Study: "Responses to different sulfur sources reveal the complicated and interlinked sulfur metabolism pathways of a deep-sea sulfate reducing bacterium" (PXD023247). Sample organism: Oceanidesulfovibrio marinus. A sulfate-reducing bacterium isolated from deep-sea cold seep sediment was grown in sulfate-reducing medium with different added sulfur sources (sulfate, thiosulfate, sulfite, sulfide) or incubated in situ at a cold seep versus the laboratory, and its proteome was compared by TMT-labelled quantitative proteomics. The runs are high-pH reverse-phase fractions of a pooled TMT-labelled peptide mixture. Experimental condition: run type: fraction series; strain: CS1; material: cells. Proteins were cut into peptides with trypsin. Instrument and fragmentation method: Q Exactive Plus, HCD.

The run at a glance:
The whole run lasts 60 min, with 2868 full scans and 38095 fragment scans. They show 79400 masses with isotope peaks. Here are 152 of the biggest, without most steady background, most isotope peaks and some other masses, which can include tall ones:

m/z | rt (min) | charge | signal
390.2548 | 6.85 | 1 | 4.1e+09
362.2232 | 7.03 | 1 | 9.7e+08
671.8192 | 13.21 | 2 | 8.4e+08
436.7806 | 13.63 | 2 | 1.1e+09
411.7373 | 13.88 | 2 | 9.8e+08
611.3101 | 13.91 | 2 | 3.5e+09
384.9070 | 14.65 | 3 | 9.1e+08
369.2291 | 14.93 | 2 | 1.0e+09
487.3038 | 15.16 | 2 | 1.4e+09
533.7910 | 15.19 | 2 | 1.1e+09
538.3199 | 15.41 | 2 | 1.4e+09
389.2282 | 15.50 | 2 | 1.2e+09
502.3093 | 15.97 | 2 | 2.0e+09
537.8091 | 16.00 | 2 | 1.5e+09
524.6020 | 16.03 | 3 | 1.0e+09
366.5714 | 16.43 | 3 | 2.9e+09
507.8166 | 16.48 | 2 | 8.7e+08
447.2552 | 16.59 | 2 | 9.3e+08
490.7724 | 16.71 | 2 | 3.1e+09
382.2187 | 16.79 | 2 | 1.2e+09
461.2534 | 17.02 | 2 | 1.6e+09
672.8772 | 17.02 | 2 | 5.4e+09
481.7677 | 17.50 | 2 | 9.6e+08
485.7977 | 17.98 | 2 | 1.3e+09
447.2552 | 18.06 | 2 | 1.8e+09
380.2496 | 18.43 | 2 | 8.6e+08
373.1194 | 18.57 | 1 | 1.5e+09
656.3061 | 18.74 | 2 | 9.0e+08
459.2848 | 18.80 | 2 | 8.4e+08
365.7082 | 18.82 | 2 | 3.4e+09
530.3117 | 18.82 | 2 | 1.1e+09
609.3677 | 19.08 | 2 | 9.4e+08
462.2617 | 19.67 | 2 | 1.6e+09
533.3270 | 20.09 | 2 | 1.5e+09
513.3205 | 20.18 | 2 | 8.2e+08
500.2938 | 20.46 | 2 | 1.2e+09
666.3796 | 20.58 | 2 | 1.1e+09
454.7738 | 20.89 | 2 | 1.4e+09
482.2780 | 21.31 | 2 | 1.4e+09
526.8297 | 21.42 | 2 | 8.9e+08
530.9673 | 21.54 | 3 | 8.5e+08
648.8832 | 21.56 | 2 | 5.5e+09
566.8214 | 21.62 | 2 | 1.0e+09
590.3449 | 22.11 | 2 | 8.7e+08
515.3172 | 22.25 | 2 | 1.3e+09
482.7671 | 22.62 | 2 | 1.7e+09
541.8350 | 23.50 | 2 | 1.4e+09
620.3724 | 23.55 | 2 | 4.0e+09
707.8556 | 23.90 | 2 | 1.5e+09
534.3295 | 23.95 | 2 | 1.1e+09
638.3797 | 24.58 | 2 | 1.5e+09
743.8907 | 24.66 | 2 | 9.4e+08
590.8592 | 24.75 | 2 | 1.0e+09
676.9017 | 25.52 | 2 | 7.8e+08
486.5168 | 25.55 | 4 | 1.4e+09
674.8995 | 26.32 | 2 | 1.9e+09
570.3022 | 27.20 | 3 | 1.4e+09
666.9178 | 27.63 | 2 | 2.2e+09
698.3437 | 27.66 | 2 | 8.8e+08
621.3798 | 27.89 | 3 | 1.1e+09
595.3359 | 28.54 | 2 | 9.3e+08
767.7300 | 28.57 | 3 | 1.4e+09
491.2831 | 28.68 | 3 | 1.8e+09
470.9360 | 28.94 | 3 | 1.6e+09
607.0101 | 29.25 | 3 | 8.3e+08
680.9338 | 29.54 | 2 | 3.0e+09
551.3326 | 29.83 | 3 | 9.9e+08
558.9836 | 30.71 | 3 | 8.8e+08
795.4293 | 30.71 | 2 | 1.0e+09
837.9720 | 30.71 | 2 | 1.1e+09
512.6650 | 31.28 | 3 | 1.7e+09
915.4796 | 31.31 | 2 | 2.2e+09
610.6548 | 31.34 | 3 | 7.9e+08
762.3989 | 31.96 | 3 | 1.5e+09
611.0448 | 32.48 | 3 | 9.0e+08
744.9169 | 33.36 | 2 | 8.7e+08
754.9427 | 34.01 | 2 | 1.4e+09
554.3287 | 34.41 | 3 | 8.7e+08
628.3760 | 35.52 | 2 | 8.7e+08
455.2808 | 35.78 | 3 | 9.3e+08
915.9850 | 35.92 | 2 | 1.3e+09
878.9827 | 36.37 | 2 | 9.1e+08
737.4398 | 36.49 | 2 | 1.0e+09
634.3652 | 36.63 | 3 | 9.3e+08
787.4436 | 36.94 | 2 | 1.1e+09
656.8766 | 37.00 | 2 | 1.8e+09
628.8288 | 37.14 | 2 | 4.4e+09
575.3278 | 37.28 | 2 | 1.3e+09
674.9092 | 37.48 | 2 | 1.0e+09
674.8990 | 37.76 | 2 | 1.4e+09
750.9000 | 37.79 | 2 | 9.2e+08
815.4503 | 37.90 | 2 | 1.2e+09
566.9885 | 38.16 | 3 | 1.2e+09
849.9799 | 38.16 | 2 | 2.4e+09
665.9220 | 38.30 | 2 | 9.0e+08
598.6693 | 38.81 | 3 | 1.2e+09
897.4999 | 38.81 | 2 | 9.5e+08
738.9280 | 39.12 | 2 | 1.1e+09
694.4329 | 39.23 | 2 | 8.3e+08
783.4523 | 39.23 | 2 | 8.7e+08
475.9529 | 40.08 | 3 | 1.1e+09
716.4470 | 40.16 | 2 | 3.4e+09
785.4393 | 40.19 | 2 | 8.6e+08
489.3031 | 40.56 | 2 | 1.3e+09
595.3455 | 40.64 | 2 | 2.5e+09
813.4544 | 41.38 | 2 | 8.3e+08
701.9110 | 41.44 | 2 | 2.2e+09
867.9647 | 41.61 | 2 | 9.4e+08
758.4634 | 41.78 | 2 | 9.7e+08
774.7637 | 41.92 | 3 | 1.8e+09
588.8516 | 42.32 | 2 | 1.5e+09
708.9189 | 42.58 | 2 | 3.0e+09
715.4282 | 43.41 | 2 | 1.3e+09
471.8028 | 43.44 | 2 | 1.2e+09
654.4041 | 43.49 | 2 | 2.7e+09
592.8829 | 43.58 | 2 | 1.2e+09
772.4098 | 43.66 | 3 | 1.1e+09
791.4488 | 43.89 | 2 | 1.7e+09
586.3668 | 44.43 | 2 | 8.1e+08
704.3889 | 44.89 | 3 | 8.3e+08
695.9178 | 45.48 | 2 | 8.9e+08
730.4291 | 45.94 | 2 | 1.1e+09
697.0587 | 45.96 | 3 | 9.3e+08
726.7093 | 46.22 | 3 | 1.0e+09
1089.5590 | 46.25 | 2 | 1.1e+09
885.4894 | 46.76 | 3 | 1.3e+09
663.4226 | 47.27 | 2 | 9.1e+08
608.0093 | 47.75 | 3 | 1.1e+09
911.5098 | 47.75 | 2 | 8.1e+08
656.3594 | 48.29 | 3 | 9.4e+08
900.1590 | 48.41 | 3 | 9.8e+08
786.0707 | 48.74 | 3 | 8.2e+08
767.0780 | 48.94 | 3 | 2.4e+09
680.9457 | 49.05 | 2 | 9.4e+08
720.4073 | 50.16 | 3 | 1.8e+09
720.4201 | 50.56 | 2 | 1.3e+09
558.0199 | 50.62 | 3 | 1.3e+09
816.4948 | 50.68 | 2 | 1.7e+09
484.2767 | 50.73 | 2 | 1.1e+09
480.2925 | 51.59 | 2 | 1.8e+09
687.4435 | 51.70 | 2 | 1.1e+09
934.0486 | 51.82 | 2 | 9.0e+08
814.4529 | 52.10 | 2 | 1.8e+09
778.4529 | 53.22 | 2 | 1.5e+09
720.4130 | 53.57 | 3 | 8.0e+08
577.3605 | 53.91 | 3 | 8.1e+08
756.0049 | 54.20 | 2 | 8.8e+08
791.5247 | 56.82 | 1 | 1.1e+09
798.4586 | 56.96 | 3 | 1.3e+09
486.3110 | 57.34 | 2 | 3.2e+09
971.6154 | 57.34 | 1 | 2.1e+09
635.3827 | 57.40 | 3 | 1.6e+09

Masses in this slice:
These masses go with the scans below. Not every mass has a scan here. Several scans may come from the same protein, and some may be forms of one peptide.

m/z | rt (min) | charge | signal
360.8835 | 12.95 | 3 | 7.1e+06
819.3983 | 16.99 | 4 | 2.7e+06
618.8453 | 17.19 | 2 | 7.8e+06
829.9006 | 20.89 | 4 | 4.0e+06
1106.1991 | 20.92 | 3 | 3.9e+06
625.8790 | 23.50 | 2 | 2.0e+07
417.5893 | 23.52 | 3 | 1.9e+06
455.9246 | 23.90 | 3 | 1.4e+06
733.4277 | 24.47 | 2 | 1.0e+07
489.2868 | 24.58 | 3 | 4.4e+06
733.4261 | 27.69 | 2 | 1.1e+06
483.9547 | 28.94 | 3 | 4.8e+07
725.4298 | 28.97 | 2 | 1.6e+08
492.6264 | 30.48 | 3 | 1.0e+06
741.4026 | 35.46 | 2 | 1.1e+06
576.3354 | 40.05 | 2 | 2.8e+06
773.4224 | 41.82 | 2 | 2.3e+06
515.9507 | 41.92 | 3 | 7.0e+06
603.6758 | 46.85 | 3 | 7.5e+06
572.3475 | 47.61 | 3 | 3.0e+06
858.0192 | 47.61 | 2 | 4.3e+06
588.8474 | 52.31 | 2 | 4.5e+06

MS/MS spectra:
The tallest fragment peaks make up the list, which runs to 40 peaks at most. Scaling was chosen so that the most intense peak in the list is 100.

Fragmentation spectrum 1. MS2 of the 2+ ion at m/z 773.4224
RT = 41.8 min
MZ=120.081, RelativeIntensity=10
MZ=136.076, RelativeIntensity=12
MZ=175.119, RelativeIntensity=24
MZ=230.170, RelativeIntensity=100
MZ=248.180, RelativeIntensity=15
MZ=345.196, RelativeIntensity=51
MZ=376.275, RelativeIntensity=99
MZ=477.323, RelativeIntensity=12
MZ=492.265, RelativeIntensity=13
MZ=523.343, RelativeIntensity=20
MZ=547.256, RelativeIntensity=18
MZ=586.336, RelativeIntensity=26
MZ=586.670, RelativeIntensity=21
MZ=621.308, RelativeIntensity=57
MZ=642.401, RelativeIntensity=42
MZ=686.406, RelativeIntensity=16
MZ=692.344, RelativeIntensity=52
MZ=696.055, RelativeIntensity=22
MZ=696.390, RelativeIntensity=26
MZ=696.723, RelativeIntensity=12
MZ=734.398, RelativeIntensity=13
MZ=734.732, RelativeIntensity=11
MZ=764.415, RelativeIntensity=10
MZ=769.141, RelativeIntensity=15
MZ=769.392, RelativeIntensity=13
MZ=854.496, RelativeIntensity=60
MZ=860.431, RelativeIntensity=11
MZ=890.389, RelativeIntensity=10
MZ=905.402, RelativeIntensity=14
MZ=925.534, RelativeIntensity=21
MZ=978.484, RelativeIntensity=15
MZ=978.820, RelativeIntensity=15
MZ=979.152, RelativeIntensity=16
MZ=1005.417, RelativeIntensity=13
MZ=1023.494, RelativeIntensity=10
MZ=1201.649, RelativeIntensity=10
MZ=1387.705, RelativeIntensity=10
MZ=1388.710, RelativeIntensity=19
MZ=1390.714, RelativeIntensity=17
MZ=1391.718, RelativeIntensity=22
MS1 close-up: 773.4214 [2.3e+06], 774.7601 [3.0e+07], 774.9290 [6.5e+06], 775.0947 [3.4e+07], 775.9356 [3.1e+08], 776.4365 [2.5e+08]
Ion assignments: y1+ 376.275; y2+ 523.343; y3+ 686.406; y5+ 854.496; y6+ 925.534; y8+ 1201.649; b1+ 345.196; b2+ 492.265; b3+ 621.308; b4+ 692.344; b6+ 860.431; b7+ 1023.494; p-H2O++ 764.415; Imm-F 120.081; Imm-Y 136.076; tag ion 230.170
Peptide: [TMT6plex]-DFEAPAYFK[TMT6plex]
Certainty: 0.99
Also possible: none

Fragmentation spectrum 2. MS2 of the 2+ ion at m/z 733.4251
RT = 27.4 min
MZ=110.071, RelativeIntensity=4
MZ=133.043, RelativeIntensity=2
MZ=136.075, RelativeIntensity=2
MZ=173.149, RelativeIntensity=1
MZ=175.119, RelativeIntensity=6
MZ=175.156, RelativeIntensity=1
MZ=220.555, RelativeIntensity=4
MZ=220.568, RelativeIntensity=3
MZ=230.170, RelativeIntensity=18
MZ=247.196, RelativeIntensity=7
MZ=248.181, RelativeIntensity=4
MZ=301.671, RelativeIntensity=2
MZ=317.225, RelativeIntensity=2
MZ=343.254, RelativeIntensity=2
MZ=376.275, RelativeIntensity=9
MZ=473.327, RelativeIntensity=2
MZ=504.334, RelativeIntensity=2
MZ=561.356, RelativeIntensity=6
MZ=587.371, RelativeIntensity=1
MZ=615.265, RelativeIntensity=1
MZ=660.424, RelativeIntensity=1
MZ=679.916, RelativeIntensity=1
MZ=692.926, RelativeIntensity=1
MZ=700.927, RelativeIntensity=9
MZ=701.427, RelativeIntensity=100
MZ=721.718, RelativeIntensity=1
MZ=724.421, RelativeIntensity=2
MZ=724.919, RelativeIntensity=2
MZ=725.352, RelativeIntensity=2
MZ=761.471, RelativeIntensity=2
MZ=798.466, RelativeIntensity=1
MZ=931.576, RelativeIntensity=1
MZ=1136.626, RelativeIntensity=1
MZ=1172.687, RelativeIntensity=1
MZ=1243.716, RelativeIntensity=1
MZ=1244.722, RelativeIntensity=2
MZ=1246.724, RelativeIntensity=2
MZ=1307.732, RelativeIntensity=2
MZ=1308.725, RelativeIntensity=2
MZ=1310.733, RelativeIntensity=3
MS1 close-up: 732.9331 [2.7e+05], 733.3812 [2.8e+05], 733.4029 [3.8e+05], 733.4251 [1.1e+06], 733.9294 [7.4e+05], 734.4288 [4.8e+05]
Ion assignments: y1+ 376.275; y2+ 504.334; y3+ 561.356; y4+ 660.424; y5+ 761.471; p-CH4SO++ 701.427; p-H2O++ 724.421; p-NH3++ 724.919; tag ion 230.170
Peptide: [TMT6plex]-GGTM[Oxidation]ITVGQK[TMT6plex]
Certainty: 0.90
Also possible: none

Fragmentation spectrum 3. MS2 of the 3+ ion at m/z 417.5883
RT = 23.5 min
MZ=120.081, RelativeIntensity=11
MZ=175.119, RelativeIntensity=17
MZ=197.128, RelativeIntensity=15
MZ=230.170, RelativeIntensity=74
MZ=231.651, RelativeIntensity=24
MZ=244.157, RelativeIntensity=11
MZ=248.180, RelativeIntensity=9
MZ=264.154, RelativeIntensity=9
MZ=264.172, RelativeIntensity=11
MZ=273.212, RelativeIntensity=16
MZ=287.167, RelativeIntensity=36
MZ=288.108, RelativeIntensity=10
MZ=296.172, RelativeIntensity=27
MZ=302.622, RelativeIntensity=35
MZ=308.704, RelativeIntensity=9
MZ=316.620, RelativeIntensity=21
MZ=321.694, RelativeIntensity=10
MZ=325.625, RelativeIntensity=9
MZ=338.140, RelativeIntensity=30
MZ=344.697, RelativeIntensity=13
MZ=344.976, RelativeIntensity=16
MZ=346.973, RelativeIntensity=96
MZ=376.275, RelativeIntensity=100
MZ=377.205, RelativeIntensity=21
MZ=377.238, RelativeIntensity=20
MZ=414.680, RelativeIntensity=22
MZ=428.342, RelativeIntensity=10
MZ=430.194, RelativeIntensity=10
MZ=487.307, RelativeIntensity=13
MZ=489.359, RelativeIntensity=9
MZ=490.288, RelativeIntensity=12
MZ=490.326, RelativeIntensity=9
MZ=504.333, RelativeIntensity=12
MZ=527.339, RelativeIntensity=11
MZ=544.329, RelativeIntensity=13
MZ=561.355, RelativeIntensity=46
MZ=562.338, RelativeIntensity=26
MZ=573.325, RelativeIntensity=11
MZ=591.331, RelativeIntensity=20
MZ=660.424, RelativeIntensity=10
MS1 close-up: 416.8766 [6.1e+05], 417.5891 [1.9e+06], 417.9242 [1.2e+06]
Against scan 2, the neutral mass is about 215.09 Da lighter. Shared peaks include that scan's y1+, y2+, y3+ and y4+.
Ion assignments: y1+ 376.275; y2+ 504.333; y3+ 561.355; y4+ 660.424; b1+ 377.205; b2+ 490.288; b3+ 591.331; y2-NH3+ 487.307; y2-NH3++ 244.157; y3-NH3+ 544.329; b3-CH4SO+ 527.339; b3-H2O+ 573.325; tag ion 230.170
Peptide: [TMT6plex]-M[Oxidation]ITVGQK[TMT6plex]
Certainty: 0.99
Also possible: none

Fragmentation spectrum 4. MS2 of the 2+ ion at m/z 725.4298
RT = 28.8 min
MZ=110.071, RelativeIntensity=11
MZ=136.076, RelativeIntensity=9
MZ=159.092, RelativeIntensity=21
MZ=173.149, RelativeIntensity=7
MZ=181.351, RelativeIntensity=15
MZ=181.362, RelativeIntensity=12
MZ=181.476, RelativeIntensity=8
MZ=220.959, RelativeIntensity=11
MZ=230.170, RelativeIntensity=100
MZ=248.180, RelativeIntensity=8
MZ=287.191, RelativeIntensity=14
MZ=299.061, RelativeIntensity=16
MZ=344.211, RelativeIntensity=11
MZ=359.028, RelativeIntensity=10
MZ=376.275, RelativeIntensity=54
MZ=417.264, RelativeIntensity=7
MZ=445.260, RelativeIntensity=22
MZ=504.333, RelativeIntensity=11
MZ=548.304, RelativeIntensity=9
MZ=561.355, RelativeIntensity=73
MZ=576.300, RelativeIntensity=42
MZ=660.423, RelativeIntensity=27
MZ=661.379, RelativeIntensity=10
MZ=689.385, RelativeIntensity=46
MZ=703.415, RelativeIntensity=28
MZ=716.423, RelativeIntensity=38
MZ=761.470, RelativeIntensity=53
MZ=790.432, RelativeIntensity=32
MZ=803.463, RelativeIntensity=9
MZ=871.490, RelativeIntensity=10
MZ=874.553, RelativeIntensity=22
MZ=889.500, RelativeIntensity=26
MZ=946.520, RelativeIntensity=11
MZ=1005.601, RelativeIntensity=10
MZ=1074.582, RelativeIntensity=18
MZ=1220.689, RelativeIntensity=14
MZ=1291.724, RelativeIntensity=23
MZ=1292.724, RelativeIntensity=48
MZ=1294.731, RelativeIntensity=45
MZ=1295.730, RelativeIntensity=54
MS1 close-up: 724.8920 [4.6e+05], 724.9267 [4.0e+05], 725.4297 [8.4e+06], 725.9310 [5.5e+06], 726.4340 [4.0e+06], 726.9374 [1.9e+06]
Relative to scan 2, this peptide measures about 15.99 Da lighter. Shared peaks include that scan's y1+, y2+, y3+, y4+ and y5+.
Ion assignments: y1+ 376.275; y2+ 504.333; y3+ 561.355; y4+ 660.423; y5+ 761.470; y6+ 874.553; y7+ 1005.601; b1+ 287.191; b2+ 344.211; b3+ 445.260; b4+ 576.300; b5+ 689.385; b6+ 790.432; b7+ 889.500; b8+ 946.520; b9+ 1074.582; b7-H2O+ 871.490; a3+ 417.264; a4+ 548.304; p-H2O++ 716.423; tag ion 230.170
Peptide: [TMT6plex]-GGTMITVGQK[TMT6plex]
Certainty: 0.99
Also possible: none

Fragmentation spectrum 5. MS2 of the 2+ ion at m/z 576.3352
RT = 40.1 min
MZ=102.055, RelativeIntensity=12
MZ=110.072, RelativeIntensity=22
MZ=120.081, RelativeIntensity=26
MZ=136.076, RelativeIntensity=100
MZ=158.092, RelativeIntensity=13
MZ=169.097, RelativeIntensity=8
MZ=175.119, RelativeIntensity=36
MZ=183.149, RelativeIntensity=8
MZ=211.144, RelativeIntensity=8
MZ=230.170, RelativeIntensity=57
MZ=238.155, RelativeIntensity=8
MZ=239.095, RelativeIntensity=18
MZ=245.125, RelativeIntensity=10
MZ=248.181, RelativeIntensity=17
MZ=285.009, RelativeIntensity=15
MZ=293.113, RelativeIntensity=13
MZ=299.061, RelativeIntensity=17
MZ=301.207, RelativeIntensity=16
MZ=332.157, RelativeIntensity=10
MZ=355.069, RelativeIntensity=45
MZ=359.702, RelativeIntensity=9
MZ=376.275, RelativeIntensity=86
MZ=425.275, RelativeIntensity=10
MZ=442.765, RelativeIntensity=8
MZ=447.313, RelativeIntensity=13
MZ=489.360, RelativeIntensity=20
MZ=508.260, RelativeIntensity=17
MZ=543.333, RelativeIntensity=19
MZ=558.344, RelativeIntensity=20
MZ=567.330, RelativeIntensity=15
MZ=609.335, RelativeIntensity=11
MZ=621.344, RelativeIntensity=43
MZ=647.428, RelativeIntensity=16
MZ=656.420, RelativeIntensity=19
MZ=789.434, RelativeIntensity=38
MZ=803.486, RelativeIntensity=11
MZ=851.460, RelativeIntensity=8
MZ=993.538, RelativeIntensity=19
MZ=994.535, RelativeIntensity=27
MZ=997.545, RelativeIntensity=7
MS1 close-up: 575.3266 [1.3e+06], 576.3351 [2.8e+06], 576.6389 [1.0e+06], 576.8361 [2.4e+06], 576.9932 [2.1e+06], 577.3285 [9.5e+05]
Ion assignments: y1+ 175.119; y5+ 609.335; y7+ 851.460; b1+ 301.207; b3+ 543.333; b4+ 656.420; b5+ 803.486; y1-NH3+ 158.092; y2-NH3+ 245.125; y3-NH3+ 332.157; p-H2O++ 567.330; Imm-E 102.055; Imm-F 120.081; tag ion 230.170
Peptide: [TMT6plex]-ALELFSSR
Certainty: 0.99
Also possible: none

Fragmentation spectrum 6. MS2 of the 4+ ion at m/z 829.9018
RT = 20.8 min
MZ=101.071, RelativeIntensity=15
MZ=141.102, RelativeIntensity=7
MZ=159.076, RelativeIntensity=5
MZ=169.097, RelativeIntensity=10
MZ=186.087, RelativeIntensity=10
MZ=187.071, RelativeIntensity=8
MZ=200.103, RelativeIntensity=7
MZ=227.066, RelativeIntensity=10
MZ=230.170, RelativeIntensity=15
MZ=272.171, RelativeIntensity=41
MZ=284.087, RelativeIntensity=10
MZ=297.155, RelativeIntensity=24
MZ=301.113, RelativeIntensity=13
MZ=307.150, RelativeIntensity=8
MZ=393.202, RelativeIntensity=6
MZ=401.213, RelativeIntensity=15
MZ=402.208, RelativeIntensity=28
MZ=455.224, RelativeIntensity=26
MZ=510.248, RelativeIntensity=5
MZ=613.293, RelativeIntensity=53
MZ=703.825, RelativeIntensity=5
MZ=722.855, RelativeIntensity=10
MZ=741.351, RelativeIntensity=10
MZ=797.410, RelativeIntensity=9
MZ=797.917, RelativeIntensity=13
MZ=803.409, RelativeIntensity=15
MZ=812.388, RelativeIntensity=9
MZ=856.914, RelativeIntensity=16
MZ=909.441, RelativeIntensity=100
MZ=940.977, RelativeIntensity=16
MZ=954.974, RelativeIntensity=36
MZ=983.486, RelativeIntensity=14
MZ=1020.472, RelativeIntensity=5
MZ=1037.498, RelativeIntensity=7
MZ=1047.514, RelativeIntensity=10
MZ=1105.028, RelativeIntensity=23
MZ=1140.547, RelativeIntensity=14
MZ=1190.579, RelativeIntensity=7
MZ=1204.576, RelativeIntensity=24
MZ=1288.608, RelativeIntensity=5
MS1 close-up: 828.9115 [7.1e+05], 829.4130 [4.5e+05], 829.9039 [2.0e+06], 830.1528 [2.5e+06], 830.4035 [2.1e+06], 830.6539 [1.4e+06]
Ion assignments: y2+ 272.171; y3+ 401.213; y5+ 613.293; y5++ 307.150; y6+ 741.351; y7+ 812.388; y8+ 909.441; y8++ 455.224; y9+ 1037.498; b5+ 803.409; b5++ 402.208; b9+ 1288.608; b10++ 722.855; b14++ 856.914; b16++ 954.974; b17++ 983.486; b18++ 1047.514; b19++ 1105.028; b20++ 1140.547; b21++ 1204.576; y9-NH3+ 1020.472; y9-H2O++ 510.248; b2-H2O+ 227.066; b5-H2O++ 393.202; internal-PA-CO 141.102; internal-DA-CO 159.076; internal-PA 169.097; internal-GQ 186.087; internal-DA 187.071; internal-AQ 200.103; internal-AQP 297.155; internal-GQD 301.113; Imm-Q 101.071; tag ion 230.170
Peptide: [Acetyl]-SDSNK[TMT6plex]PLC[Carbamidomethyl]DRPGGGPVGQDAQPAQPDEPR
Certainty: 0.99
Also possible: none

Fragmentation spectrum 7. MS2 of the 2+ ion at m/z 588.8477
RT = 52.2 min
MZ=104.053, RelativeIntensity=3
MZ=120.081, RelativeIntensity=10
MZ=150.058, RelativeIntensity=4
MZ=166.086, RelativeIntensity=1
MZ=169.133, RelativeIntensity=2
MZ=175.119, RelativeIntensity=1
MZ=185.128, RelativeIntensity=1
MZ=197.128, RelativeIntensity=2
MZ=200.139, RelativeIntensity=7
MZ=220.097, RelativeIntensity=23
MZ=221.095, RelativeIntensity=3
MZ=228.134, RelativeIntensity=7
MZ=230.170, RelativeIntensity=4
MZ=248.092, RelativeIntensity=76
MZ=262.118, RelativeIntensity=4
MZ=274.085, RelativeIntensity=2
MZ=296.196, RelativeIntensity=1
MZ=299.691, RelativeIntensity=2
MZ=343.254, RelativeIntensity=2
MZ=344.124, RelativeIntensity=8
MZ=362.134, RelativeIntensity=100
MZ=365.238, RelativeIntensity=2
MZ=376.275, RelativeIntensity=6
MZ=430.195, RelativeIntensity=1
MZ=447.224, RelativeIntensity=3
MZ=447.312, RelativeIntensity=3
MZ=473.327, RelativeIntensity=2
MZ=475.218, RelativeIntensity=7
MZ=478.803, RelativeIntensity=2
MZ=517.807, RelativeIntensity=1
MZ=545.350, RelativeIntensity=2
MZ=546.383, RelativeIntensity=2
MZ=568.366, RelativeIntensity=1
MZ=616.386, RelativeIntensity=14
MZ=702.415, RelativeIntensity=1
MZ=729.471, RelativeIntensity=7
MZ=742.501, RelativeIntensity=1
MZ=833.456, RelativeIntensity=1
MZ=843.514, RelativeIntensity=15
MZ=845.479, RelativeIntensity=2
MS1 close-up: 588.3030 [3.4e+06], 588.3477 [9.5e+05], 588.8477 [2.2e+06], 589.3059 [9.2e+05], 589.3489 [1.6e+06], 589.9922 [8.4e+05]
Ion assignments: y1+ 150.058; y2+ 221.095; b3+ 545.350; b4+ 616.386; b5+ 729.471; b6+ 843.514; Imm-M 104.053; tag ion 230.170
Peptide: [TMT6plex]-TLTAINLAM
Certainty: 0.90
Also possible: none

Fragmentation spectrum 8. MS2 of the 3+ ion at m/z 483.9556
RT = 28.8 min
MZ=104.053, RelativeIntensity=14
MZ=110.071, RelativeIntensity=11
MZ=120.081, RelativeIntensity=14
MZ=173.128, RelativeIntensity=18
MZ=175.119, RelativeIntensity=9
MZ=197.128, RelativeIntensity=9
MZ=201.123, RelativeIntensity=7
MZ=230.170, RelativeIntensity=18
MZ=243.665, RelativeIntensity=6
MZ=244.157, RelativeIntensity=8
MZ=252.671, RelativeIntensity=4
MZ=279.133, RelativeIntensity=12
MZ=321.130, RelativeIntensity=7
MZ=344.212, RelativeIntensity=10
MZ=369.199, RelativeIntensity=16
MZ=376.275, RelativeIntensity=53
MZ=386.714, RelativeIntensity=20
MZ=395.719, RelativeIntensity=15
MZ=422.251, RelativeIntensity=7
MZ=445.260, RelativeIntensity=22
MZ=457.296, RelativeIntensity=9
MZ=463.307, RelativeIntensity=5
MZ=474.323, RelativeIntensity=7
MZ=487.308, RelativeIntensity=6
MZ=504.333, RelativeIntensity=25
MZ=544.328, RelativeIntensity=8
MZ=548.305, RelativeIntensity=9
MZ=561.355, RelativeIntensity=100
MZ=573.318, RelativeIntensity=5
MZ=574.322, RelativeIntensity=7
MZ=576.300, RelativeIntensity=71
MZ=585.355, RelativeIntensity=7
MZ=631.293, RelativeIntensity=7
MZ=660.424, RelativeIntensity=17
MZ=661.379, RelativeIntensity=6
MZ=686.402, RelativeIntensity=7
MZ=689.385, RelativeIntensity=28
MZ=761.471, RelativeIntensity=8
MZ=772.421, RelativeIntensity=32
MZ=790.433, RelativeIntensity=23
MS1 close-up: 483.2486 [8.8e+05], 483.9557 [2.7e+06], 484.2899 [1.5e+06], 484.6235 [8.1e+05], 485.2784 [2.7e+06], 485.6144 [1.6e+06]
Same neutral mass as scan 4, at another charge and at about the same time. Shared peaks include that scan's b4+, b5+, b6+, y1+, y2+, y3+, y4+ and y5+.
Ion assignments: y1+ 376.275; y2+ 504.333; y2++ 252.671; y3+ 561.355; y4+ 660.424; y5+ 761.471; b2+ 344.212; b3+ 445.260; b4+ 576.300; b5+ 689.385; b6+ 790.433; y2-NH3+ 487.308; y2-NH3++ 244.157; y3-NH3+ 544.328; b6-H2O+ 772.421; a4+ 548.305; internal-TV-CO 173.128; internal-TV 201.123; Imm-M 104.053; tag ion 230.170
Peptide: [TMT6plex]-GGTMITVGQK[TMT6plex]
Certainty: 0.99
Also possible: none

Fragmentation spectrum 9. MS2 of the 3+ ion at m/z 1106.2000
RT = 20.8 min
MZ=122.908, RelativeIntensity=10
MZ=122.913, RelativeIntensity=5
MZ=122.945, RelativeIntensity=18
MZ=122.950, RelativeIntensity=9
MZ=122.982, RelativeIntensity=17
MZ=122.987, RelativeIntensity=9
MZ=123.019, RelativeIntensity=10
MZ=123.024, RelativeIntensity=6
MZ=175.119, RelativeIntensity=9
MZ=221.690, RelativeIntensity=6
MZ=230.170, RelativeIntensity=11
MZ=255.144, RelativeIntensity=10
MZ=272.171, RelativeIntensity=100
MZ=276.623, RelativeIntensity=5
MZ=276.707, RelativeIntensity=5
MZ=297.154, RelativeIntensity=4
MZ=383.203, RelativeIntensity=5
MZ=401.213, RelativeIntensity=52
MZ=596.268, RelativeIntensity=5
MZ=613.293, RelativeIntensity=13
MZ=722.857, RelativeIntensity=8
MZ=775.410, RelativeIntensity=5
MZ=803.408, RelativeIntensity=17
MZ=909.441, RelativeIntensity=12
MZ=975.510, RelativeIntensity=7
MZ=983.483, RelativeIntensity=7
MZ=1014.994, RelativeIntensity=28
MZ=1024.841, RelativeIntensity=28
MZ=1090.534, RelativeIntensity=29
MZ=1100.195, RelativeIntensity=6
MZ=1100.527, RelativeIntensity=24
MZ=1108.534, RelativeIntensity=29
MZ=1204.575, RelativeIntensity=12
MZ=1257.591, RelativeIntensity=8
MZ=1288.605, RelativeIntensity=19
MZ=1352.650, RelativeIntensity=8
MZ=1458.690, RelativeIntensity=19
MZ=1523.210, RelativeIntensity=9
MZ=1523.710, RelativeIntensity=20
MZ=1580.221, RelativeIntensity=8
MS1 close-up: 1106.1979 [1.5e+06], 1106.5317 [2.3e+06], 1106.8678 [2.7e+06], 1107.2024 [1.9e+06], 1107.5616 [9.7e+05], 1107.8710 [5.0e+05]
Same neutral mass as scan 6, in a different charge state and at about the same time. The peaks in common include scan 6's b9+, b10++, b17++, b21++, y2+, y3+, y5+ and y8+.
Ion assignments: y1+ 175.119; y2+ 272.171; y3+ 401.213; y5+ 613.293; y8+ 909.441; y10+ 1108.534; y20++ 1014.994; y24++ 1257.591; y27+++ 1024.841; b5+ 803.408; b9+ 1288.605; b10++ 722.857; b17++ 983.483; b21++ 1204.575; b24++ 1352.650; b26++ 1458.690; b27++ 1523.210; y2-NH3+ 255.144; y3-H2O+ 383.203; y5-NH3+ 596.268; y10-H2O+ 1090.534; a5+ 775.410; p-H2O+++ 1100.195; p-NH3+++ 1100.527; internal-AQP 297.154; tag ion 230.170; b27++ 13C 1523.710
Peptide: [Acetyl]-SDSNK[TMT6plex]PLC[Carbamidomethyl]DRPGGGPVGQDAQPAQPDEPR
Certainty: 0.90
Also possible: none

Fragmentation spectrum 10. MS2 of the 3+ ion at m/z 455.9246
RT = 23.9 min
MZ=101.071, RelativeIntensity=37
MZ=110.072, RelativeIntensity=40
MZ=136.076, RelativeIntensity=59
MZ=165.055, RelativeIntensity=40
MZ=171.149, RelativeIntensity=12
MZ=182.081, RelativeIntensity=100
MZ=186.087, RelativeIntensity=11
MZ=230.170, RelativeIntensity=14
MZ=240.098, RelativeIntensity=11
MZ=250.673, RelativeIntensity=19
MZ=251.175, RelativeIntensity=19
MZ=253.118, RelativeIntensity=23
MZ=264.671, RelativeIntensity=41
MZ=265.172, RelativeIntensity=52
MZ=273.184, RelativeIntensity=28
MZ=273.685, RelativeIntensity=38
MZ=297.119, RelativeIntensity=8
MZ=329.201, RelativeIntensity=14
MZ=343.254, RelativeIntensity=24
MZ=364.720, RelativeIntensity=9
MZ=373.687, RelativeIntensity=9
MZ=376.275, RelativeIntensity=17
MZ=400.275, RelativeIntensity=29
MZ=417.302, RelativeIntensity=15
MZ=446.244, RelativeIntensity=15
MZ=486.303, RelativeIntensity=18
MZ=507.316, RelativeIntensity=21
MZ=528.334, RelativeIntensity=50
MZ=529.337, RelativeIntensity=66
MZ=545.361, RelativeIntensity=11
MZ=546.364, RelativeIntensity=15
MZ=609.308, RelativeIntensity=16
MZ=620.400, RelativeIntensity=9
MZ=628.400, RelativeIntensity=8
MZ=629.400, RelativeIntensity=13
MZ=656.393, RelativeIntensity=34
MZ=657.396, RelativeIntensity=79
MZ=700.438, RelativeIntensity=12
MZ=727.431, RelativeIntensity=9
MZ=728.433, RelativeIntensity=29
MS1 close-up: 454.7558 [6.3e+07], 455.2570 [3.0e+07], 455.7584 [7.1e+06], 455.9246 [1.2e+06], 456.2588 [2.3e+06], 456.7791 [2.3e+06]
Ion assignments: y1+ 376.275; y2+ 507.316; y3+ 620.400; b2+ 446.244; b3+ 609.308; b4++ 373.687; Imm-H 110.072; Imm-Y 136.076; tag ion 230.170
Peptide: [TMT6plex]-TDYHIMK[TMT6plex]
Certainty: 0.99
Also possible: none

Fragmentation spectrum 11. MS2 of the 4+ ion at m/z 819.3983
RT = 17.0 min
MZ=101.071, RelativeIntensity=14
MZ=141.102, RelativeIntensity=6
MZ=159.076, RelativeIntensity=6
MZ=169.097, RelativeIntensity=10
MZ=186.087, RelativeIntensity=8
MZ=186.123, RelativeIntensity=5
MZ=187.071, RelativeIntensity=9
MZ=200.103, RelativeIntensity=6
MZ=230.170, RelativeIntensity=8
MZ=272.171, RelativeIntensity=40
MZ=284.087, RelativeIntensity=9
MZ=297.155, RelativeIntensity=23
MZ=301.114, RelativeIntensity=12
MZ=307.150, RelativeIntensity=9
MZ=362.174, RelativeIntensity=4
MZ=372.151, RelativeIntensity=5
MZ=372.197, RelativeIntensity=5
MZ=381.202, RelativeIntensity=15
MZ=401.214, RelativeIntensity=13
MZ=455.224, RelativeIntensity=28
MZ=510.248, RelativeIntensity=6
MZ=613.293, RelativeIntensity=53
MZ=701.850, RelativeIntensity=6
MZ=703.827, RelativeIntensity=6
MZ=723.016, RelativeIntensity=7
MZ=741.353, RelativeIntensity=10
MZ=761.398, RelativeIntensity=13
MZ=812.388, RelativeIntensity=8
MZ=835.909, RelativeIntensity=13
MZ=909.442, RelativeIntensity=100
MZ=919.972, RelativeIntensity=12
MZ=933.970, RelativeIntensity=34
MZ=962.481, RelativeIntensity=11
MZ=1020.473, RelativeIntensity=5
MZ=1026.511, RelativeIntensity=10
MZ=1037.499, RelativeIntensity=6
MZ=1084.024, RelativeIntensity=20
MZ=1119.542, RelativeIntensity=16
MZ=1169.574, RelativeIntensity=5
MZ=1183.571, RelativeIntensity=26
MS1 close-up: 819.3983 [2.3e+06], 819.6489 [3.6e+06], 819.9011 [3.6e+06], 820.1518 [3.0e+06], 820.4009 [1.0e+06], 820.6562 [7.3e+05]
Compared with scan 6, this peptide measures about 42.01 Da lighter. Recurring here: that scan's y3+, y5+, y5++, y6+, y7+, y8+, y8++ and y9+. Shifted by that mass, divided by the ion's charge: that scan's b5+ to 761.398, b5++ to 381.202, b10++ to 701.850, b14++ to 835.909, b16++ to 933.970.
Ion assignments: y2+ 272.171; y3+ 401.214; y5+ 613.293; y5++ 307.150; y6+ 741.353; y7+ 812.388; y8+ 909.442; y8++ 455.224; y9+ 1037.499; b5+ 761.398; b5++ 381.202; b10++ 701.850; b14++ 835.909; b16++ 933.970; b17++ 962.481; b18++ 1026.511; b19++ 1084.024; b19+++ 723.016; b20++ 1119.542; b21++ 1183.571; y6-H2O++ 362.174; y9-NH3+ 1020.473; y9-H2O++ 510.248; b5-H2O++ 372.197; internal-PA-CO 141.102; internal-DA-CO 159.076; internal-PA 169.097; internal-GQ 186.087; internal-DA 187.071; internal-AQ 200.103; internal-AQP 297.155; internal-GQD 301.114; internal-GQDA 372.151; Imm-Q 101.071; tag ion 230.170
Peptide: SDSNK[TMT6plex]PLC[Carbamidomethyl]DRPGGGPVGQDAQPAQPDEPR
Certainty: 0.99
Also possible: none

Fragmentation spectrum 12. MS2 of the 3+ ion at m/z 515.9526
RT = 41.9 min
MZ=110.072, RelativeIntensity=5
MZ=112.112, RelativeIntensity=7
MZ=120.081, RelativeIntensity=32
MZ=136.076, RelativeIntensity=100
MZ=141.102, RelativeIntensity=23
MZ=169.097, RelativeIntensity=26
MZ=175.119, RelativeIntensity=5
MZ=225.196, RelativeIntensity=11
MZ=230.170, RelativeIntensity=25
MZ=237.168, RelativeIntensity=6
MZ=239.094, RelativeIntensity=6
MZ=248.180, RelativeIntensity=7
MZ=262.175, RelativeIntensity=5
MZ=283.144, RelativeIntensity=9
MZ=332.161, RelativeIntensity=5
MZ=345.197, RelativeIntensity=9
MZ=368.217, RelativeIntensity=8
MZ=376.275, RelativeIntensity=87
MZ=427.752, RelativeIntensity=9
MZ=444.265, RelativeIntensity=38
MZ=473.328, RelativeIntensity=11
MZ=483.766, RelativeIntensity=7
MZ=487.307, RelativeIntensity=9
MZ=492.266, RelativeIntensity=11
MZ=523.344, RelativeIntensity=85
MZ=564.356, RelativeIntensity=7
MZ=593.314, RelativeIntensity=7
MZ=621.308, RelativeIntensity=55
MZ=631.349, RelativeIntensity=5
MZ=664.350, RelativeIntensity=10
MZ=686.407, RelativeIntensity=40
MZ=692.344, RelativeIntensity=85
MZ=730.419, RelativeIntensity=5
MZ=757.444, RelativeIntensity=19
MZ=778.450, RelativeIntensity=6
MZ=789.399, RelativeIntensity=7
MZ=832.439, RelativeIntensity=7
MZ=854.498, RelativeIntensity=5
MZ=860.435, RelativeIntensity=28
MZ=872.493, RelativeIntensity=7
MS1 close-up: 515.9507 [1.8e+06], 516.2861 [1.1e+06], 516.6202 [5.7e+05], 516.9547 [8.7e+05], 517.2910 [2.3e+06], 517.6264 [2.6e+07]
The same neutral mass as scan 1, at another charge and at about the same time. Recurring here: that scan's b2+, b3+, b4+, b6+, y1+, y2+, y3+ and y5+.
Ion assignments: y1+ 376.275; y2+ 523.344; y2++ 262.175; y3+ 686.407; y4+ 757.444; y5+ 854.498; y5++ 427.752; b1+ 345.197; b2+ 492.266; b3+ 621.308; b4+ 692.344; b5+ 789.399; b6+ 860.435; a3+ 593.314; a4+ 664.350; a6+ 832.439; internal-AP-CO 141.102; internal-AP 169.097; internal-PAY 332.161; Imm-F 120.081; Imm-Y 136.076; tag ion 230.170
Peptide: [TMT6plex]-DFEAPAYFK[TMT6plex]
Certainty: 0.99
Also possible: none

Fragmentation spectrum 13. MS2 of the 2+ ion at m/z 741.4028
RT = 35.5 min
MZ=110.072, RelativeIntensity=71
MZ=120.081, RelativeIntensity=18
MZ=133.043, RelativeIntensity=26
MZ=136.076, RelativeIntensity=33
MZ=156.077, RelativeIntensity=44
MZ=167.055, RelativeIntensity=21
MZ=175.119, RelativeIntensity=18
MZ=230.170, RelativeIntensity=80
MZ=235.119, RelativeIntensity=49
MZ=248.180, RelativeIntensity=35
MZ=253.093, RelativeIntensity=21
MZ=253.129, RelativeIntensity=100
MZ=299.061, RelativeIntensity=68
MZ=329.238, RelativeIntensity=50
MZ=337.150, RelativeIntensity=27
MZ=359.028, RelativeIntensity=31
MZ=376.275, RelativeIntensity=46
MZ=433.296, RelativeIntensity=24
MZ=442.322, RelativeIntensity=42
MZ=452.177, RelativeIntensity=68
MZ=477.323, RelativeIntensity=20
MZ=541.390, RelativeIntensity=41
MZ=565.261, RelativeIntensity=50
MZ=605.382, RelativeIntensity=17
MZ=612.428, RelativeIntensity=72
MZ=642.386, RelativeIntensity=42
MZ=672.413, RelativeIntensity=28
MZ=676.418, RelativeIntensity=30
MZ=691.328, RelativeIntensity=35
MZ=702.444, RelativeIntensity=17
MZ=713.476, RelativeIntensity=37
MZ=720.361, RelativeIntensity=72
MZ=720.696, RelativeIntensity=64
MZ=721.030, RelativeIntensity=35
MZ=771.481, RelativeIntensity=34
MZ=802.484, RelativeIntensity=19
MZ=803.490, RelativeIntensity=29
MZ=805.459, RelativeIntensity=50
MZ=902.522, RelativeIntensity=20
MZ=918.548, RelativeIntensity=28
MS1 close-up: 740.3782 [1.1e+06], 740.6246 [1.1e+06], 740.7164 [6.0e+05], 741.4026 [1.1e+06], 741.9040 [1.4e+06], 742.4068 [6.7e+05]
Ion assignments: y1+ 156.077; y2+ 253.129; b4+ 672.413; b5+ 771.481; b6+ 902.522; y2-H2O+ 235.119; Imm-H 110.072; tag ion 230.170
Peptide: [TMT6plex]-SELIVMAQQPH
Certainty: 0.99
Also possible: none

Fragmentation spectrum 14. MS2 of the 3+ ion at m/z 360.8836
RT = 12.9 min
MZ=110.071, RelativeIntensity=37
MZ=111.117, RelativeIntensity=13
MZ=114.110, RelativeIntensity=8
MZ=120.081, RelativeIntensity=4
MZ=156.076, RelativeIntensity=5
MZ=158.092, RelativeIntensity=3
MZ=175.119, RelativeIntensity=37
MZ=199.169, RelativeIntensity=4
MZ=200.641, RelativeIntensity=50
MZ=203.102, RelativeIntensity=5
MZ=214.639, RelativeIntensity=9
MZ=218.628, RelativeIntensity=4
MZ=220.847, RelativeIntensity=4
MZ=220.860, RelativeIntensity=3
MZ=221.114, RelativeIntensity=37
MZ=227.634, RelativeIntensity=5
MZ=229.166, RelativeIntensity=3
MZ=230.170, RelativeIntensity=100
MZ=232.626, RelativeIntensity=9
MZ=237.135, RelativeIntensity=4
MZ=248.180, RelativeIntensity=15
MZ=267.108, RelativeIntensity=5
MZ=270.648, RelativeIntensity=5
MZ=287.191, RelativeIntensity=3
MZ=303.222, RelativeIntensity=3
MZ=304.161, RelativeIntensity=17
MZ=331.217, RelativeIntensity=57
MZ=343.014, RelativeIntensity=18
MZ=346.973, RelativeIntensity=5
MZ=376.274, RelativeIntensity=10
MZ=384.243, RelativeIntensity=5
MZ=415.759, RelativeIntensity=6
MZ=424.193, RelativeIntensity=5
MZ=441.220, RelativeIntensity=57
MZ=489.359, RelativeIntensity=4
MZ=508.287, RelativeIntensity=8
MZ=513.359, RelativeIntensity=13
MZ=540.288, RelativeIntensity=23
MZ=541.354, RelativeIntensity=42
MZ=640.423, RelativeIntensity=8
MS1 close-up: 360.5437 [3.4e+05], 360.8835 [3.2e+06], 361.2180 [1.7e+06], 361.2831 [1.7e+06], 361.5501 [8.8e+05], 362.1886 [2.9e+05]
Ion assignments: y1+ 175.119; y2+ 304.161; y3+ 441.220; y3++ 221.114; y4+ 540.288; y4++ 270.648; b1+ 331.217; b3+ 541.354; b4+ 640.423; y1-NH3+ 158.092; y3-NH3+ 424.193; a1+ 303.222; a3+ 513.359; internal-VH 237.135; internal-HE 267.108; Imm-H 110.071; tag ion 230.170
Peptide: [TMT6plex]-TPLVHER
Certainty: 0.99
Also possible: none

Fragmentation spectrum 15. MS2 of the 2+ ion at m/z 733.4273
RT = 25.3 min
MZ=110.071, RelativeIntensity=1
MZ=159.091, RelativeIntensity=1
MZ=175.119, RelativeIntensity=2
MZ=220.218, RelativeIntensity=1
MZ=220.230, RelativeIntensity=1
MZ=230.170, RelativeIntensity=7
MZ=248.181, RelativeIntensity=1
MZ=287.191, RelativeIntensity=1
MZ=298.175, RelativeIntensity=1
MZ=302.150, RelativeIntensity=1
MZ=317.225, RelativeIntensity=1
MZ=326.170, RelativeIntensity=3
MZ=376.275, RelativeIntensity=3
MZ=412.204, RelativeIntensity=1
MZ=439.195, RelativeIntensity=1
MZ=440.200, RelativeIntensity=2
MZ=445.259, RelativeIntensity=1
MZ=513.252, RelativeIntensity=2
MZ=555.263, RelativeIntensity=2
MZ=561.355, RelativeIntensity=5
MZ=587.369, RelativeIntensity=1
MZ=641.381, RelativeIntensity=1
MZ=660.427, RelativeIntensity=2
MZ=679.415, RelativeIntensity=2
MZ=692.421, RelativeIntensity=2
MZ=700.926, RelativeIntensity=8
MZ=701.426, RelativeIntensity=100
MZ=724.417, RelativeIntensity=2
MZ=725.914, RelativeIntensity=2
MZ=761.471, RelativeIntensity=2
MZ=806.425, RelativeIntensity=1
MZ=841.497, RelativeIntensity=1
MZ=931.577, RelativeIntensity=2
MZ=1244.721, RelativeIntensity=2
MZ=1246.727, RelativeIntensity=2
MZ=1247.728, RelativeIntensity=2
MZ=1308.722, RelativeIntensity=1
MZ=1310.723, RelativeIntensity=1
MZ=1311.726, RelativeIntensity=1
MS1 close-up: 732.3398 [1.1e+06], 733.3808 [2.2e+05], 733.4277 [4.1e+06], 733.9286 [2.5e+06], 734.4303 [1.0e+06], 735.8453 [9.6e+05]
The same precursor as scan 2, but 2 min earlier. Shared peaks include that scan's y1+, y3+, y4+ and y5+.
Ion assignments: y1+ 376.275; y3+ 561.355; y4+ 660.427; y5+ 761.471; b1+ 287.191; b3+ 445.259; b6+ 806.425; b5-CH4SO+ 641.381; b7-CH4SO+ 841.497; p-CH4SO++ 701.426; p-H2O++ 724.417; tag ion 230.170
Peptide: [TMT6plex]-GGTM[Oxidation]ITVGQK[TMT6plex]
Certainty: 0.90
Also possible: none

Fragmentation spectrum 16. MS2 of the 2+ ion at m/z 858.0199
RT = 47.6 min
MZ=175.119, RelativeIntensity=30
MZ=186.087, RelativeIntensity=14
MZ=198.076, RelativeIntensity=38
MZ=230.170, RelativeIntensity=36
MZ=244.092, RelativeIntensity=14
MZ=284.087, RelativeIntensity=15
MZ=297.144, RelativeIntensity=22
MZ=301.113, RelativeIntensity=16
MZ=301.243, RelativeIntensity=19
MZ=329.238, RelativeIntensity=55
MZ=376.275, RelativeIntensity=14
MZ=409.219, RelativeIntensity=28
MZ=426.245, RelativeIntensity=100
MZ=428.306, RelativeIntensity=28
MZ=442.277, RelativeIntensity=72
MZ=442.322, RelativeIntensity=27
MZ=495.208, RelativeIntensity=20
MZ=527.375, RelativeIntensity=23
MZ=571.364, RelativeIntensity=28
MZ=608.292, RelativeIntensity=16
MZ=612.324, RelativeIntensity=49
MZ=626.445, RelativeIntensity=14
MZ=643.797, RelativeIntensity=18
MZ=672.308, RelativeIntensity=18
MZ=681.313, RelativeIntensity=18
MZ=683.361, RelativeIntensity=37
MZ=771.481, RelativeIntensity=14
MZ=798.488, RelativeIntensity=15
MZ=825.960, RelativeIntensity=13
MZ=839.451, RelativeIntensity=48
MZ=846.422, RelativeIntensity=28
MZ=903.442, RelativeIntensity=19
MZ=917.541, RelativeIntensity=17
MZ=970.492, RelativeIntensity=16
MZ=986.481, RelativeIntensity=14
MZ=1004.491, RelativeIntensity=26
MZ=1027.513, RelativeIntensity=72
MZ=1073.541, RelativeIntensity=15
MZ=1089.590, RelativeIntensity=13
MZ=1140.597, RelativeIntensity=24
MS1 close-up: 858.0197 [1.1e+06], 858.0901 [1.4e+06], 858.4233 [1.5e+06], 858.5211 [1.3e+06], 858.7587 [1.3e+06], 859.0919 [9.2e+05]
Ion assignments: y1+ 175.119; y9+ 917.541; y11+ 1089.590; b1+ 329.238; b2+ 428.306; b3+ 527.375; b4+ 626.445; b6+ 798.488; a1+ 301.243; tag ion 230.170
Peptide: [TMT6plex]-VVVVGDSSITGLAIR
Certainty: 0.90
Also possible: none
Apparently also in the isolation window: [TMT6plex]-VIEC[Carbamidomethyl]DGTGQDGALGMGVAWPGPR [z=3] - y4+ 426.245; b2+ 442.322; b3+ 571.364; y5+ 612.324; y6+ 683.361; y8+ 839.451; b5+ 846.422; b6+ 903.442; y9+ 970.492; b7+ 1004.491; y10+ 1027.513; y11+ 1140.597

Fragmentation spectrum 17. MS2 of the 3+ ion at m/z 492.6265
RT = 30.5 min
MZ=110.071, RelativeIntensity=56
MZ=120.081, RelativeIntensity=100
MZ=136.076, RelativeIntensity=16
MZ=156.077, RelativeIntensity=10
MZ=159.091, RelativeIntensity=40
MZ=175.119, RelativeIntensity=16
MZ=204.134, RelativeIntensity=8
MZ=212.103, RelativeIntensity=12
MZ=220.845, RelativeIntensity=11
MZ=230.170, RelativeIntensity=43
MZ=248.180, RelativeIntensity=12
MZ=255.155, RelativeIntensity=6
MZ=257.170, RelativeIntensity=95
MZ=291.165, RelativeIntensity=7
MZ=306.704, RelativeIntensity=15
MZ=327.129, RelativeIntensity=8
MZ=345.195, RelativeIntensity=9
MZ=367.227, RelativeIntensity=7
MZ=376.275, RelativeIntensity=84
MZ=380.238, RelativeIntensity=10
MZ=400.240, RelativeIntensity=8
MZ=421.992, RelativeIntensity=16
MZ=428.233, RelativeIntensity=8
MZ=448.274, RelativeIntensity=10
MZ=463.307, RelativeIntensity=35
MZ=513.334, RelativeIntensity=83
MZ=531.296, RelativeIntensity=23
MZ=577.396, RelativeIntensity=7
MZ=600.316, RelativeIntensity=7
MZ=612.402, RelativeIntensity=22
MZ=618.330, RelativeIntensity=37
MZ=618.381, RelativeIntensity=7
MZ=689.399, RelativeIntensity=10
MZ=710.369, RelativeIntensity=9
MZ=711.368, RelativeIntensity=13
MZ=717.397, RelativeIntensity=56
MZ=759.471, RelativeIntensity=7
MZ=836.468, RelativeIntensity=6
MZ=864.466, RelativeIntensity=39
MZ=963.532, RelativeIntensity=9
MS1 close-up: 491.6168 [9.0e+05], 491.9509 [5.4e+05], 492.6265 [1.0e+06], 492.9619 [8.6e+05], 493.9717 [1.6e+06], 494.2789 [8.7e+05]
Ion assignments: y1+ 376.275; y2+ 513.334; y2++ 257.170; y3+ 612.402; y3++ 306.704; y4+ 759.471; y4++ 380.238; b3+ 531.296; b4+ 618.330; b5+ 717.397; b6+ 864.466; b7+ 963.532; b4-H2O+ 600.316; a5+ 689.399; a6+ 836.468; Imm-H 110.071; Imm-F 120.081; tag ion 230.170
Peptide: [TMT6plex]-SVDSVFVHK[TMT6plex]
Certainty: 0.99
Also possible: none

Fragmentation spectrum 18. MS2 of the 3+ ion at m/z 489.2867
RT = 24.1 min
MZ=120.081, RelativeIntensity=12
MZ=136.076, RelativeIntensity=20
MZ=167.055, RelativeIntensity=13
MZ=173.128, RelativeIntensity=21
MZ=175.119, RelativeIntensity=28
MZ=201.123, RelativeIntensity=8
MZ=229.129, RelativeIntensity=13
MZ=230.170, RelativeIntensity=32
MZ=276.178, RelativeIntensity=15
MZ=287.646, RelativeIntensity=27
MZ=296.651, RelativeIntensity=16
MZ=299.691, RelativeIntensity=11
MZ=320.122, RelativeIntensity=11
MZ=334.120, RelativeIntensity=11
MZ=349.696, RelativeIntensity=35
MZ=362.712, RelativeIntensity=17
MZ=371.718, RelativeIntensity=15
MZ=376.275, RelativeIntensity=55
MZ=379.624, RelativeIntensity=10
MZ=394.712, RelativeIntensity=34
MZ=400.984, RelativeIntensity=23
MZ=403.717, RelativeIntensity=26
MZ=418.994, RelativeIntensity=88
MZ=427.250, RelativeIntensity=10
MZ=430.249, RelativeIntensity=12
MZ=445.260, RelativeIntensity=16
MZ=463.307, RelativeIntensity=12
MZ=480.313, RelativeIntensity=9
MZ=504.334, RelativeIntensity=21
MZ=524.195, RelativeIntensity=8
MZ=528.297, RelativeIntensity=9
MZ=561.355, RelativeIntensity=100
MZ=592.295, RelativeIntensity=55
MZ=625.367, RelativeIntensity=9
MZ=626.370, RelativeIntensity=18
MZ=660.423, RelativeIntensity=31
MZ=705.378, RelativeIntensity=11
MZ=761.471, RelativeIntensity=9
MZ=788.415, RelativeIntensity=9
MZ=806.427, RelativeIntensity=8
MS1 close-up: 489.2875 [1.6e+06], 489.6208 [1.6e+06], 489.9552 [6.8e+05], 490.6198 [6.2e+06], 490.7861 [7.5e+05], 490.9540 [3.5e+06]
Same neutral mass as scan 15, at another charge. Shared peaks include that scan's b3+, b6+, y1+, y3+, y4+ and y5+.
Ion assignments: y1+ 376.275; y2+ 504.334; y3+ 561.355; y4+ 660.423; y5+ 761.471; b3+ 445.260; b4+ 592.295; b5+ 705.378; b6+ 806.427; b3-H2O+ 427.250; b4-CH4SO+ 528.297; b6-H2O+ 788.415; tag ion 230.170
Peptide: [TMT6plex]-GGTM[Oxidation]ITVGQK[TMT6plex]
Certainty: 0.99
Also possible: none

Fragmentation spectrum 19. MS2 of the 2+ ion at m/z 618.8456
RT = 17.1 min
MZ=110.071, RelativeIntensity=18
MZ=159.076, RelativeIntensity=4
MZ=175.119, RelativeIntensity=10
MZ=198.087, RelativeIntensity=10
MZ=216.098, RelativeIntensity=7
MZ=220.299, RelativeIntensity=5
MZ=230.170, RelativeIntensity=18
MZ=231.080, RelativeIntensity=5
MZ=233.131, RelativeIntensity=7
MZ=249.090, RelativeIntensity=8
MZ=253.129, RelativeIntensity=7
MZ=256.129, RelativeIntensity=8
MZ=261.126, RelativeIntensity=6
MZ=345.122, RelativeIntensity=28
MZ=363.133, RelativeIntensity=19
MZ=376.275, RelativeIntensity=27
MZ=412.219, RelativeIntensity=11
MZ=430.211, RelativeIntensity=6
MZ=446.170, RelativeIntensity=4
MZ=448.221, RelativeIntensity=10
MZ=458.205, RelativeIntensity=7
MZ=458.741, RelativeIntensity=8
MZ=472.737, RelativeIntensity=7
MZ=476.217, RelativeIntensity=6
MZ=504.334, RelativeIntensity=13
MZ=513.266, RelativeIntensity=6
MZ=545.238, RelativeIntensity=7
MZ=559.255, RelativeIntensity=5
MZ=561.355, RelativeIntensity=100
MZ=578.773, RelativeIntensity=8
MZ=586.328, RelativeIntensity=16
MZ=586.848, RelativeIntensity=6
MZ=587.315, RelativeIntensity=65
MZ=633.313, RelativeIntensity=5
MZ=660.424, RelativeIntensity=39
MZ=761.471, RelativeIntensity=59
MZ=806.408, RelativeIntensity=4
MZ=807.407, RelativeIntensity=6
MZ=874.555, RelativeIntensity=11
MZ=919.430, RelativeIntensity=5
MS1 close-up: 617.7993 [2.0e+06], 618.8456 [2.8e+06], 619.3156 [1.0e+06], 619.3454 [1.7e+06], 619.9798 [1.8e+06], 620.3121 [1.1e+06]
Compared with scan 2, this peptide measures about 229.16 Da lighter. The peaks in common include scan 2's y1+, y2+, y3+, y4+ and y5+.
Ion assignments: y1+ 376.275; y2+ 504.334; y3+ 561.355; y4+ 660.424; y5+ 761.471; y6+ 874.555; b3+ 216.098; b4+ 363.133; b5+ 476.217; b3-H2O+ 198.087; b4-H2O+ 345.122; b5-CH4SO+ 412.219; b5-H2O+ 458.205; b6-CH4SO+ 513.266; b6-H2O+ 559.255; a5+ 448.221; p-CH4SO++ 586.848; internal-GT 159.076; internal-TM[Oxidation]-H2O 231.080; internal-M[Oxidation]I-CO 233.131; internal-TM[Oxidation] 249.090; internal-M[Oxidation]I 261.126; tag ion 230.170
Peptide: GGTM[Oxidation]ITVGQK[TMT6plex]
Certainty: 0.99
Also possible: none

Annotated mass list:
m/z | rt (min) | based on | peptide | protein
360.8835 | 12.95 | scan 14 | [TMT6plex]-TPLVHER | histidine kinase (A0ABX6NIA2)
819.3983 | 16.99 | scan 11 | SDSNK[TMT6plex]PLC[Carbamidomethyl]DRPGGGPVGQDAQPAQPDEPR | Alkyl hydroperoxide reductase C (A0A6P1ZCI2)
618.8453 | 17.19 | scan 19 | GGTM[Oxidation]ITVGQK[TMT6plex] | Alkyl hydroperoxide reductase C (A0A6P1ZCI2)
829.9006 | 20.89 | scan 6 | [Acetyl]-SDSNK[TMT6plex]PLC[Carbamidomethyl]DRPGGGPVGQDAQPAQPDEPR | Alkyl hydroperoxide reductase C (A0A6P1ZCI2)
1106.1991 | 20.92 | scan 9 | [Acetyl]-SDSNK[TMT6plex]PLC[Carbamidomethyl]DRPGGGPVGQDAQPAQPDEPR | Alkyl hydroperoxide reductase C (A0A6P1ZCI2)
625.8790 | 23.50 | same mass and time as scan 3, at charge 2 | [TMT6plex]-M[Oxidation]ITVGQK[TMT6plex] | Alkyl hydroperoxide reductase C (A0A6P1ZCI2)
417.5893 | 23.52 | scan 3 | [TMT6plex]-M[Oxidation]ITVGQK[TMT6plex] | Alkyl hydroperoxide reductase C (A0A6P1ZCI2)
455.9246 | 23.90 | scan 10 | [TMT6plex]-TDYHIMK[TMT6plex] | histidine kinase (A0ABX6NIA2)
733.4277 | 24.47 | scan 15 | [TMT6plex]-GGTM[Oxidation]ITVGQK[TMT6plex] | Alkyl hydroperoxide reductase C (A0A6P1ZCI2)
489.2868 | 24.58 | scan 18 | [TMT6plex]-GGTM[Oxidation]ITVGQK[TMT6plex] | Alkyl hydroperoxide reductase C (A0A6P1ZCI2)
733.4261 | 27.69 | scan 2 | [TMT6plex]-GGTM[Oxidation]ITVGQK[TMT6plex] | Alkyl hydroperoxide reductase C (A0A6P1ZCI2)
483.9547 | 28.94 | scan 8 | [TMT6plex]-GGTMITVGQK[TMT6plex] | Alkyl hydroperoxide reductase C (A0A6P1ZCI2)
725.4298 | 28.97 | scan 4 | [TMT6plex]-GGTMITVGQK[TMT6plex] | Alkyl hydroperoxide reductase C (A0A6P1ZCI2)
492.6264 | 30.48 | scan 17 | [TMT6plex]-SVDSVFVHK[TMT6plex] | Alkyl hydroperoxide reductase C (A0A6P1ZCI2)
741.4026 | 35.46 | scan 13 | [TMT6plex]-SELIVMAQQPH | Polysaccharide biosynthesis protein (A0A6M4XJ81)
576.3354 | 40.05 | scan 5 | [TMT6plex]-ALELFSSR | Polysaccharide biosynthesis protein (A0A6M4XJ81)
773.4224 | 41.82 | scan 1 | [TMT6plex]-DFEAPAYFK[TMT6plex] | Alkyl hydroperoxide reductase C (A0A6P1ZCI2)
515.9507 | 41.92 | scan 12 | [TMT6plex]-DFEAPAYFK[TMT6plex] | Alkyl hydroperoxide reductase C (A0A6P1ZCI2)
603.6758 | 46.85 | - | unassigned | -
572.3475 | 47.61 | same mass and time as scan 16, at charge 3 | [TMT6plex]-VVVVGDSSITGLAIR | histidine kinase (A0ABX6NIA2)
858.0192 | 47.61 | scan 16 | [TMT6plex]-VVVVGDSSITGLAIR | histidine kinase (A0ABX6NIA2)
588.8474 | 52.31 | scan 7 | [TMT6plex]-TLTAINLAM | Polysaccharide biosynthesis protein (A0A6M4XJ81)

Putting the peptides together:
- Scans 1, 2, 3, 4, 6, 8, 9, 11, 12, 15, 17, 18 and 19: 5 peptides of Alkyl hydroperoxide reductase C (DQK91_16965, A0A6P1ZCI2). These scans cover residues 2-30, 36-45, 48-56 and 110-118 of its 241 residues.
- Scans 5, 7 and 13: 3 peptides of Polysaccharide biosynthesis protein (DQK91_12435, A0A6M4XJ81). These scans cover residues 49-59, 99-107 and 175-182 of its 278 residues.
- Scans 10, 14 and 16: 3 peptides of histidine kinase (E8L03_10945, A0ABX6NIA2). These scans cover residues 83-89, 174-188 and 431-437 of its 885 residues.